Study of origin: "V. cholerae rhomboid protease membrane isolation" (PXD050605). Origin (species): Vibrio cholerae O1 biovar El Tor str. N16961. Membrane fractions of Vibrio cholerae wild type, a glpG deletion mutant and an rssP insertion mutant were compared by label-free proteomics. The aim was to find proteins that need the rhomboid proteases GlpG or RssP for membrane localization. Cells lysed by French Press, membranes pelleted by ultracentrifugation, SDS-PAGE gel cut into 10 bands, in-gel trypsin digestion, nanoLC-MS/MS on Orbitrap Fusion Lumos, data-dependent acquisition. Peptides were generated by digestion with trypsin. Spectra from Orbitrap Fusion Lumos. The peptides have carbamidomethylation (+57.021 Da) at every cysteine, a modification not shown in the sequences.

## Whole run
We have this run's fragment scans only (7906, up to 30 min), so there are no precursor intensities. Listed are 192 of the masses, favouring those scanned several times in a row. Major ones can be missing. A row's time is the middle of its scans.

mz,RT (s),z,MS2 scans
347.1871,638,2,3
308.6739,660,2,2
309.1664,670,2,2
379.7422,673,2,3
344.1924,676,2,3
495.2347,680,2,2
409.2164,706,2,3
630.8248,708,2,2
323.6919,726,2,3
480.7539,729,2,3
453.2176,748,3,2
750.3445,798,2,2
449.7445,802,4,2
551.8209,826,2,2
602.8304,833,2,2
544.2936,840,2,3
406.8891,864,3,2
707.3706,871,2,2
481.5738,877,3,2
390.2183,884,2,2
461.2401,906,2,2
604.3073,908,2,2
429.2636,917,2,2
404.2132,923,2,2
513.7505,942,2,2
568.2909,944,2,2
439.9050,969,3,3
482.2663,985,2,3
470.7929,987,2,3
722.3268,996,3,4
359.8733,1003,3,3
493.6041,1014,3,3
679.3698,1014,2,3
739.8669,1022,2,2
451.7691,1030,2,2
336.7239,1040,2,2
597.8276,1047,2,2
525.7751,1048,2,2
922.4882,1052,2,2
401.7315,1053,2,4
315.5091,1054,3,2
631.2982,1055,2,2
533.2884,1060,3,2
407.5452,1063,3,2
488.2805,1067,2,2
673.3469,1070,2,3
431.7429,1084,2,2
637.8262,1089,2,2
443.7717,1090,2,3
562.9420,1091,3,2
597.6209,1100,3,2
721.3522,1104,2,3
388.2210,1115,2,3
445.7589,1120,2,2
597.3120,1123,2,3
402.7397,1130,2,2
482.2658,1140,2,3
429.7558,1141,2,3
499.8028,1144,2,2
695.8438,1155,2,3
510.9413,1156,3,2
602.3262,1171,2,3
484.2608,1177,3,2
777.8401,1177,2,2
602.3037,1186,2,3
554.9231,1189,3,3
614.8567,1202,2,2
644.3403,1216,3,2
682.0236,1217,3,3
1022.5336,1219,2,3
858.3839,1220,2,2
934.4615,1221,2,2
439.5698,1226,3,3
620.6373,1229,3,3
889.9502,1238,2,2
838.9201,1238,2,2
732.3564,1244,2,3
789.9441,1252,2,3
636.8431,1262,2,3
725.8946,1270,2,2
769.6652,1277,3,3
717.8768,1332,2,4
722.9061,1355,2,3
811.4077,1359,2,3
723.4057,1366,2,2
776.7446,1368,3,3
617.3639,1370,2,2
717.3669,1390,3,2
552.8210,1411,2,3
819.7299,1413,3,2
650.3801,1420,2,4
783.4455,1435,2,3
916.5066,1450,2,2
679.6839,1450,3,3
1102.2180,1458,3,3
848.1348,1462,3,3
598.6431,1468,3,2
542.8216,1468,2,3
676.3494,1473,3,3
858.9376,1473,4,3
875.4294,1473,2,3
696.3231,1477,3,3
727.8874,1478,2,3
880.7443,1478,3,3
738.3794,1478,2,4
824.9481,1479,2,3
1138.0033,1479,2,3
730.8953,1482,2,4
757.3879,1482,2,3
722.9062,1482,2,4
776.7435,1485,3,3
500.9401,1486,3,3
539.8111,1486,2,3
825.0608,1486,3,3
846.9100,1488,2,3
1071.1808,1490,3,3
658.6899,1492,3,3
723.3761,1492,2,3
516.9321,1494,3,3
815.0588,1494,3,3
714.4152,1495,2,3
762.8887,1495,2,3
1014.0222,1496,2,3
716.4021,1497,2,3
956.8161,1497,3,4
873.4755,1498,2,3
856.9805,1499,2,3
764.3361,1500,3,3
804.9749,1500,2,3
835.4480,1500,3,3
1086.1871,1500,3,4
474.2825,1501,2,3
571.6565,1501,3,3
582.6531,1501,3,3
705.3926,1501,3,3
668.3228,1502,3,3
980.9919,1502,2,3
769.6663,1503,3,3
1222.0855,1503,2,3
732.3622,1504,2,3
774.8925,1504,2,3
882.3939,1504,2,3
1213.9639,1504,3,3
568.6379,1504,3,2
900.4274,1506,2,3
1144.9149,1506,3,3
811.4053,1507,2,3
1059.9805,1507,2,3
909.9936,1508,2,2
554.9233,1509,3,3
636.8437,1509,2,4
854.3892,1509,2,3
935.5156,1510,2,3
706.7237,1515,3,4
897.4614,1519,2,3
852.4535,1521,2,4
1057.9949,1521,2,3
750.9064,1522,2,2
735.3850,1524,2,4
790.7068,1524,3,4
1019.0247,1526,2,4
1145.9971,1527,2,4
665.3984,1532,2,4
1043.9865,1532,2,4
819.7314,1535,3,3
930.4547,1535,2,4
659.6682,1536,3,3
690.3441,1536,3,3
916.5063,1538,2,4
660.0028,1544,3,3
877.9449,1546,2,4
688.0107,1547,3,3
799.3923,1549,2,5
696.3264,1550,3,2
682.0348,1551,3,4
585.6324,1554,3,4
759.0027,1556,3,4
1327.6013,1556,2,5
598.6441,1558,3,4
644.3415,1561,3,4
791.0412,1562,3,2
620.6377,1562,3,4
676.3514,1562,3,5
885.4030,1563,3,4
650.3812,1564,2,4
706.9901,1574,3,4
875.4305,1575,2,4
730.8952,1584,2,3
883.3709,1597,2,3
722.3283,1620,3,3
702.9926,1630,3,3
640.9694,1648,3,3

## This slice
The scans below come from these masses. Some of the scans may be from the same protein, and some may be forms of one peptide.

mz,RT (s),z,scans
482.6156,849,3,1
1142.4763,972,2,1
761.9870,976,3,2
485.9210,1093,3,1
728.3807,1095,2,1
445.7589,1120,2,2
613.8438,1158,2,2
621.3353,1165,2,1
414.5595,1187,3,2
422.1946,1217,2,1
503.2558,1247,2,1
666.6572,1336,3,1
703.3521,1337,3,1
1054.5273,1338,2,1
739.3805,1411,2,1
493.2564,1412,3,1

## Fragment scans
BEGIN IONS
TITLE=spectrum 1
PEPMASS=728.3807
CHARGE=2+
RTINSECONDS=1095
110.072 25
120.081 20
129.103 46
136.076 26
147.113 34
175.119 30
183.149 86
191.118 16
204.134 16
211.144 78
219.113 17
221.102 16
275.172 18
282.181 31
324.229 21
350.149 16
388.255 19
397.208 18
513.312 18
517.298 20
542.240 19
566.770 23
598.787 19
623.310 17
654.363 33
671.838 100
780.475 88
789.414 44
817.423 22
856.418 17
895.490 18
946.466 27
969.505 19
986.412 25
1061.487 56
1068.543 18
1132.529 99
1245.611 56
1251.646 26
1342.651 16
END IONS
Best hit: LPLADEYHEQLK (99%)
Interpreted peaks: y1 147.11, y3 388.26, y4 517.30, y5 654.36, y6 817.42, y7 946.47, y8 1061.49, y9 1132.53, y9 2+ 566.77, y10 1245.61, y10 2+ 623.31, y11 1342.65, y11 2+ 671.84, b2 211.14, b3 324.23, b10 2+ 598.79, y1-H2O 129.10, a2 183.15, internal PLA 282.18, internal PLAD 397.21, immonium H 110.07, immonium Y 136.08

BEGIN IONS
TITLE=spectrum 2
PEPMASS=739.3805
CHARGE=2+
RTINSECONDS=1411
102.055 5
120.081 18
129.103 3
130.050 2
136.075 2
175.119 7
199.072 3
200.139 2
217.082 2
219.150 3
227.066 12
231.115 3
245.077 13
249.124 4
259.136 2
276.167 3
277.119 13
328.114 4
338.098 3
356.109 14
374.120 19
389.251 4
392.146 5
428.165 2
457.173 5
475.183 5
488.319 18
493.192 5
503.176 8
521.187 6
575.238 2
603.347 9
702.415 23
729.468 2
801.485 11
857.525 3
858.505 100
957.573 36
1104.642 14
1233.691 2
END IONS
Best hit: EDEFVGVVDVLTR (99%)
Interpreted peaks: y1 175.12, y2 276.17, y3 389.25, y4 488.32, y5 603.35, y6 702.42, y7 801.49, y8 858.51, y9 957.57, y10 1104.64, y11 1233.69, b2 245.08, b3 374.12, b4 521.19, b2-H2O 227.07, b3-H2O 356.11, b4-H2O 503.18, a1 102.06, a2 217.08, a4 493.19, internal EF-CO 249.12, internal EF 277.12, internal DEF 392.15, immonium F 120.08

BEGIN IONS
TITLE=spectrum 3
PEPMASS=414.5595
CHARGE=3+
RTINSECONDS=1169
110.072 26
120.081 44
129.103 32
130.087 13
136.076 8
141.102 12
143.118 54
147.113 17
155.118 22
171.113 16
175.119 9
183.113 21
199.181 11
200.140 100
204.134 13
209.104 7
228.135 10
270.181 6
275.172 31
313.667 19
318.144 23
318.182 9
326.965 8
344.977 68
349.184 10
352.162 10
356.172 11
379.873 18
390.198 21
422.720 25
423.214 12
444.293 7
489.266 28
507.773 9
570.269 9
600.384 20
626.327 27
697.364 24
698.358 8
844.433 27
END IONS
Best hit: NIGIFAHVDAGK (99%)
Interpreted peaks: y1 147.11, y2 204.13, y3 275.17, y4 390.20, y5 489.27, y6 626.33, y6 2+ 313.67, y7 697.36, y7 2+ 349.18, y8 844.43, y8 2+ 422.72, y10 2+ 507.77, b2 228.14, y1-H2O 129.10, y1-NH3 130.09, a2 200.14, internal IG-CO 143.12, internal IG 171.11, internal AH 209.10, internal GIF 318.18, internal HVD 352.16, internal FAH 356.17, immonium H 110.07, immonium F 120.08

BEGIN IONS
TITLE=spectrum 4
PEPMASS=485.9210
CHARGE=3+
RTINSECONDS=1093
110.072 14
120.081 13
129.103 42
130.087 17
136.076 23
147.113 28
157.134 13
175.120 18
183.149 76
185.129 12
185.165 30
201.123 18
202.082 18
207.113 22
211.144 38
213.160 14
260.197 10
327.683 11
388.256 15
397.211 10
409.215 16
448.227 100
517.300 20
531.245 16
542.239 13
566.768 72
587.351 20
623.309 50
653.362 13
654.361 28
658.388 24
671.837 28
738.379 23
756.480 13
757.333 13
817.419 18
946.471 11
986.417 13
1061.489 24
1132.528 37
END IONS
The same neutral mass as scan 1, at another charge and at about the same time. Recurring here: that scan's y5, y6, y7, y8, y9, y9 2+, y10 2+ and y11 2+.
Best hit: LPLADEYHEQLK (99%)
Interpreted peaks: y1 147.11, y2 260.20, y3 388.26, y4 517.30, y5 654.36, y5 2+ 327.68, y6 817.42, y6 2+ 409.22, y7 946.47, y8 1061.49, y8 2+ 531.25, y9 1132.53, y9 2+ 566.77, y10 2+ 623.31, y11 2+ 671.84, y11 3+ 448.23, b2 211.14, y1-H2O 129.10, y1-NH3 130.09, a2 183.15, internal LA-CO 157.13, internal LA 185.13, internal PLAD 397.21, immonium H 110.07, immonium Y 136.08

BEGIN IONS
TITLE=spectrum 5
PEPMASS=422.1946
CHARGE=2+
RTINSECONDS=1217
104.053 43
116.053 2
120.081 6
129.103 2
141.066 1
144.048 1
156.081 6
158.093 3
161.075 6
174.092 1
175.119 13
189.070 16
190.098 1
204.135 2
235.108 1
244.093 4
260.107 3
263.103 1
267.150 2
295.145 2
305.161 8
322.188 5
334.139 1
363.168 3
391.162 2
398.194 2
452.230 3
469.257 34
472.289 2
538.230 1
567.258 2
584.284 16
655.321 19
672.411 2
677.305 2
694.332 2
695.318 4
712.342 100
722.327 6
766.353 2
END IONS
Best hit: MGADFFR (99%)
Interpreted peaks: y1 175.12, y2 322.19, y3 469.26, y4 584.28, y5 655.32, y6 712.34, b2 189.07, b3 260.11, y1-NH3 158.09, y2-NH3 305.16, y3-NH3 452.23, y4-NH3 567.26, y6-H2O 694.33, y6-NH3 695.32, a2 161.08, internal DF-CO 235.11, internal GAD 244.09, internal DF 263.10, internal FF-CO 267.15, internal FF 295.15, internal ADF 334.14, internal GADF 391.16, immonium M 104.05, immonium F 120.08

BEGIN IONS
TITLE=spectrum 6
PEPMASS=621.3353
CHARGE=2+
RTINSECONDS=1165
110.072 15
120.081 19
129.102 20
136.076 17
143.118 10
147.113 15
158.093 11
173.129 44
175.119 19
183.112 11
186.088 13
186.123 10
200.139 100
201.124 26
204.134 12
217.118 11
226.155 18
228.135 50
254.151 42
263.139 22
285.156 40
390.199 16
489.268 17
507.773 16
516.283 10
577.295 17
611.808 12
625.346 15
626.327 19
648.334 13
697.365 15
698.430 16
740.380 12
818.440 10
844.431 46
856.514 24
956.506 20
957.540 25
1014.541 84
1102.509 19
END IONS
Same neutral mass as scan 3, at another charge and at about the same time. The peaks in common include that scan's y1, y2, y4, y5, y6, y7, y8 and y10 2+.
Best hit: NIGIFAHVDAGK (99%)
Interpreted peaks: y1 147.11, y2 204.13, y4 390.20, y5 489.27, y6 626.33, y7 697.37, y8 844.43, y10 1014.54, y10 2+ 507.77, b2 228.14, b3 285.16, y1-H2O 129.10, y2-H2O 186.12, a2 200.14, immonium H 110.07, immonium F 120.08

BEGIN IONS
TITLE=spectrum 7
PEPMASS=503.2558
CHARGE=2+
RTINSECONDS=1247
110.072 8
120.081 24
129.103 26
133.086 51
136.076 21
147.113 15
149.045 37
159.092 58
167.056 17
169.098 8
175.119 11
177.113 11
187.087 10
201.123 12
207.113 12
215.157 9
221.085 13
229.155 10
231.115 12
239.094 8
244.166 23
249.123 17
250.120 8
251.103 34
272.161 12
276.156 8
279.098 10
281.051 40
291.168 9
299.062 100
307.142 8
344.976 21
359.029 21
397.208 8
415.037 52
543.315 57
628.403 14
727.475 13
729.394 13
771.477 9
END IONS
Best hit: EFWPAVEK (98%)
Interpreted peaks: y1 147.11, y2 276.16, y5 543.32, y5 2+ 272.16, y6 729.39, y1-H2O 129.10, a2 249.12, internal PAVE 397.21, immonium F 120.08, immonium W 159.09

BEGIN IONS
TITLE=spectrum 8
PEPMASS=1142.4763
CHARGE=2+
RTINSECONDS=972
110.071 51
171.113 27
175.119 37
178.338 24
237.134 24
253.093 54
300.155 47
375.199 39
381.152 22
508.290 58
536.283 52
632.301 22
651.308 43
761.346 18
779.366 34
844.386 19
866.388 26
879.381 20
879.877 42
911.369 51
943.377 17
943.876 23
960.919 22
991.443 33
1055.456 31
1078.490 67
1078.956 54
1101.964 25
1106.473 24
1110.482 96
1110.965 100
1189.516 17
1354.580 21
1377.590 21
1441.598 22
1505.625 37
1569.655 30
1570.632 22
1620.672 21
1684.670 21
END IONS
Best hit: LGEVHDGASTM(ox)DFM(ox)EQEAER (99%)
Interpreted peaks: y1 175.12, y3 375.20, y5 632.30, y6 761.35, y8 1055.46, y16 2+ 943.38, b2 171.11, b3 300.16, b5 536.28, b6 651.31, b8 779.37, b9 866.39, y8-CH4SO 991.44, y9-CH4SO 1106.47, y14-CH4SO 1569.66, y15-CH4SO 1684.67, y16-CH4SO 2+ 911.37, a5 508.29, parent-CH4SO 2+ 1110.48, internal HDGA 381.15, immonium H 110.07, y16 2+ isotope 943.88

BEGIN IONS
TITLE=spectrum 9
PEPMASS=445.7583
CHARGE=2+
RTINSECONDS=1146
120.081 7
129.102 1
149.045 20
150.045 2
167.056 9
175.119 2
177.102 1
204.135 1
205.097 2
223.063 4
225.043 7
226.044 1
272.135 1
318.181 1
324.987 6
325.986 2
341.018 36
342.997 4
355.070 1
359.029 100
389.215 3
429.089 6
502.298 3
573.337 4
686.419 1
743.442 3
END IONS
Best hit: FGLALGQGK (90%)
Interpreted peaks: y2 204.14, y6 573.34, y7 686.42, y8 743.44, b2 205.10, b3 318.18, b4 389.22, b5 502.30, y1-H2O 129.10, a2 177.10, immonium F 120.08

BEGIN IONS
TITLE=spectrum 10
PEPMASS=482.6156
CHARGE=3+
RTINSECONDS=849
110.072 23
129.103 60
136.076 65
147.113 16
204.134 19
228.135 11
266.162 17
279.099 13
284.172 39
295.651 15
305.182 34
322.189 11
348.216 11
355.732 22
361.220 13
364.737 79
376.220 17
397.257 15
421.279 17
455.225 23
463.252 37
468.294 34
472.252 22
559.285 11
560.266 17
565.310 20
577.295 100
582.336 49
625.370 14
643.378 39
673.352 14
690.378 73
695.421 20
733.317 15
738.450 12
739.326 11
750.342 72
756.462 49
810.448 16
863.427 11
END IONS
Best hit: IKKGDTILNSATGK (99%)
Interpreted peaks: y1 147.11, y2 204.13, y3 305.18, y4 376.22, y5 463.25, y6 577.30, y7 690.38, b6 643.38, b6 2+ 322.19, b7 756.46, y1-H2O 129.10, y6-H2O 559.29, y6-NH3 560.27, y7-NH3 673.35, b6-H2O 625.37, b7-H2O 738.45, internal LN 228.14

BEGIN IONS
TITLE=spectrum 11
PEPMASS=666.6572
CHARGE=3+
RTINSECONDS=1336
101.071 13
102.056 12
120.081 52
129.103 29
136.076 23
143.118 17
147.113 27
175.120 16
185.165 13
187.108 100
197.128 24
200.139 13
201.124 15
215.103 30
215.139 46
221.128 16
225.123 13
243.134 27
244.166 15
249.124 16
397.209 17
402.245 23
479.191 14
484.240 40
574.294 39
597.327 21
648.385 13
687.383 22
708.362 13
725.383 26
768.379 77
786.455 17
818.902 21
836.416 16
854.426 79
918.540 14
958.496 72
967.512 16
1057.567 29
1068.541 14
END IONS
Best hit: DVFTPEDHVGDVIGDLNR (99%)
Interpreted peaks: y1 175.12, y3 402.25, y5 574.29, y6 687.38, y7 786.46, y9 958.50, y10 1057.57, y14 2+ 768.38, y15 2+ 818.90, b2 215.10, a2 187.11, internal FT-CO 221.13, internal FT 249.12, internal PEDH 479.19, immonium E 102.06, immonium F 120.08
Further peaks fit a co-eluting peptide: ELTTEIDNNIEQISSYK [z=3] - y1 147.11, b2 243.13, y3 397.21, y4 484.24, y5 597.33, y6 725.38, y7 854.43, y8 967.51

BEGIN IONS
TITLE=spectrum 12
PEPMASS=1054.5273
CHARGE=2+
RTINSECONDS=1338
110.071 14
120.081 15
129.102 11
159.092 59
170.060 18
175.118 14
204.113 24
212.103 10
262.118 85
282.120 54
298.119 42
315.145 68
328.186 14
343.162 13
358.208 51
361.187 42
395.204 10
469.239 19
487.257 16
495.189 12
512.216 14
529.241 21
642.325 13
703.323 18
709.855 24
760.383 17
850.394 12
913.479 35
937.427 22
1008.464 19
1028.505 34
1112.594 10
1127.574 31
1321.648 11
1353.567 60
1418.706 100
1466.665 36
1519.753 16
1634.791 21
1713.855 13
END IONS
Best hit: FNVIDTPGHVDFTVEVYR (99%)
Interpreted peaks: y1 175.12, y7 913.48, y8 1028.51, y9 1127.57, y11 1321.65, y12 1418.71, y12 2+ 709.86, y13 1519.75, y13 2+ 760.38, y14 1634.79, b2 262.12, b3 361.19, internal VID 328.19, immonium H 110.07, immonium F 120.08

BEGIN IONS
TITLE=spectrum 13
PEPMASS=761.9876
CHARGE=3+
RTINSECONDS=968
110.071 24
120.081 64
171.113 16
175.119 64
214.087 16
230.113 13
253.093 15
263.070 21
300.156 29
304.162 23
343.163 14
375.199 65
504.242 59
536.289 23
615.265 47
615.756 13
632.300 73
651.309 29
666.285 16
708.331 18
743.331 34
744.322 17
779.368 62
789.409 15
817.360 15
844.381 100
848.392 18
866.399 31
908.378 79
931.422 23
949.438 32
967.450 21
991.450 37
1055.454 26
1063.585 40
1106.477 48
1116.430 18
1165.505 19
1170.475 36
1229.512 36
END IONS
The same neutral mass as scan 8, at another charge and at about the same time. The peaks in common include scan 8's b5, b6, b8, b9, y1, y3, y5 and y8.
Best hit: LGEVHDGASTM(ox)DFM(ox)EQEAER (99%)
Interpreted peaks: y1 175.12, y2 304.16, y3 375.20, y4 504.24, y5 632.30, y7 908.38, y8 1055.45, y9 1170.48, b2 171.11, b3 300.16, b5 536.29, b6 651.31, b7 708.33, b8 779.37, b9 866.40, b10 967.45, b12 1229.51, b12 2+ 615.27, y6-H2O 743.33, y6-NH3 744.32, y7-CH4SO 844.38, y8-CH4SO 991.45, y9-CH4SO 1106.48, b9-H2O 848.39, b10-H2O 949.44, internal HD 253.09, internal M(ox)D 263.07, immonium H 110.07, immonium F 120.08

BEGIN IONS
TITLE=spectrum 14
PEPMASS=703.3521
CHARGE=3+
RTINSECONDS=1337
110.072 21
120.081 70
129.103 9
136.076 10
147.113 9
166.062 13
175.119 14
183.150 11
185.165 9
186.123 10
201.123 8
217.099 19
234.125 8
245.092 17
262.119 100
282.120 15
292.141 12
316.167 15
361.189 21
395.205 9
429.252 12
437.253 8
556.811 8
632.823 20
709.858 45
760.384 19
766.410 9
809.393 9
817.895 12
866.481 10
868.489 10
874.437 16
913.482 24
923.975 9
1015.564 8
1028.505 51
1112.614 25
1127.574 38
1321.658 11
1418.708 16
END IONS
The same neutral mass as scan 12, at another charge and at about the same time. The peaks in common include scan 12's y1, y7, y8, y9, y11, y12, y12 2+ and y13 2+.
Best hit: FNVIDTPGHVDFTVEVYR (99%)
Interpreted peaks: y1 175.12, y3 437.25, y6 766.41, y7 913.48, y8 1028.51, y9 1127.57, y10 2+ 632.82, y11 1321.66, y12 1418.71, y12 2+ 709.86, y13 2+ 760.38, y14 2+ 817.90, y15 2+ 874.44, y16 2+ 923.98, b2 262.12, b3 361.19, b2-NH3 245.09, a2 234.13, internal TV 201.12, internal PGH 292.14, immonium H 110.07, immonium F 120.08, immonium Y 136.08

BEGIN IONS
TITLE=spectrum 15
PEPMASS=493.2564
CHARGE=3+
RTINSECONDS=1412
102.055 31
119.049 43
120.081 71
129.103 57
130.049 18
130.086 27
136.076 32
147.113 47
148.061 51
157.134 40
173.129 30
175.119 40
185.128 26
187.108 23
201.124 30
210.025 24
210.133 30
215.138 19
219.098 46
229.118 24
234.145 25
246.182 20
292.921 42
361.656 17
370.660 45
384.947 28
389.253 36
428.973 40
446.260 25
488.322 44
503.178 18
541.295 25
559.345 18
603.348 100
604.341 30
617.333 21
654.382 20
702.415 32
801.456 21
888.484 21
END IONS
Same neutral mass as scan 2, in a different charge state and at about the same time. The peaks in common include scan 2's y1, y3, y4, y5 and y6.
Best hit: EDEFVGVVDVLTR (90%)
Interpreted peaks: y1 175.12, y3 389.25, y4 488.32, y5 603.35, y6 702.42, b4-H2O 503.18, a1 102.06, immonium F 120.08

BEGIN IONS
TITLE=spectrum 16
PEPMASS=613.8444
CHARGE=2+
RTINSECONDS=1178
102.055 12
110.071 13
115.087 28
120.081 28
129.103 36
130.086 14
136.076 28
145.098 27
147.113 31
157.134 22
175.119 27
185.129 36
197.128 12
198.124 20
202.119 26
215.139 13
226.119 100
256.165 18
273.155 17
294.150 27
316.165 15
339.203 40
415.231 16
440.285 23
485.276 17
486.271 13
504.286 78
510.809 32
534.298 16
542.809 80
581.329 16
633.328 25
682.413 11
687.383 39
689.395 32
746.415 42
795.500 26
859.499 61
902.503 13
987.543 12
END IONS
Best hit: AAPQLLEPIM(ox)K (99%)
Interpreted peaks: y1 147.11, y2 294.15, y4 504.29, y5 633.33, y6 746.42, y7 859.50, y9 2+ 542.81, y1-H2O 129.10, y1-NH3 130.09, y4-CH4SO 440.29, y6-CH4SO 682.41, y7-CH4SO 795.50, y8-H2O 2+ 485.28, y9-CH4SO 2+ 510.81, y9-NH3 2+ 534.30, a2 115.09, internal PQL 339.20, internal PQLLE 581.33, immonium E 102.06

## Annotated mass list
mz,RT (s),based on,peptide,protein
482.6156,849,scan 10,IKKGDTILNSATGK,fusA2
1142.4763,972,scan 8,LGEVHDGASTM(ox)DFM(ox)EQEAER,fusA2
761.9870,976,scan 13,LGEVHDGASTM(ox)DFM(ox)EQEAER,fusA2
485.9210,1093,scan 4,LPLADEYHEQLK,pepA
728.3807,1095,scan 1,LPLADEYHEQLK,pepA
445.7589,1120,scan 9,FGLALGQGK,gpsA
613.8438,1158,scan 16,AAPQLLEPIM(ox)K,fusA2
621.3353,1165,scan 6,NIGIFAHVDAGK,fusA2
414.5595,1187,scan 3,NIGIFAHVDAGK,fusA2
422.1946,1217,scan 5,MGADFFR,fusA2
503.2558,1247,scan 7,EFWPAVEK,fusA2
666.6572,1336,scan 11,DVFTPEDHVGDVIGDLNR,fusA2
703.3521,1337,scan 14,FNVIDTPGHVDFTVEVYR,fusA2
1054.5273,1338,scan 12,FNVIDTPGHVDFTVEVYR,fusA2
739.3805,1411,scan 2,EDEFVGVVDVLTR,fusA2
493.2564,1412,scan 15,EDEFVGVVDVLTR,fusA2

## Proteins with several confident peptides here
- Scans 2, 3, 5, 6, 7, 8, 10, 11, 12, 13, 14, 15 and 16: 9 peptides of Elongation factor G 2 (fusA2, Q9KPM5). These scans cover residues 9-20, 37-56, 74-91, 137-143, 166-178, 333-346, 534-541, 594-604 and 606-623 of its 695 residues.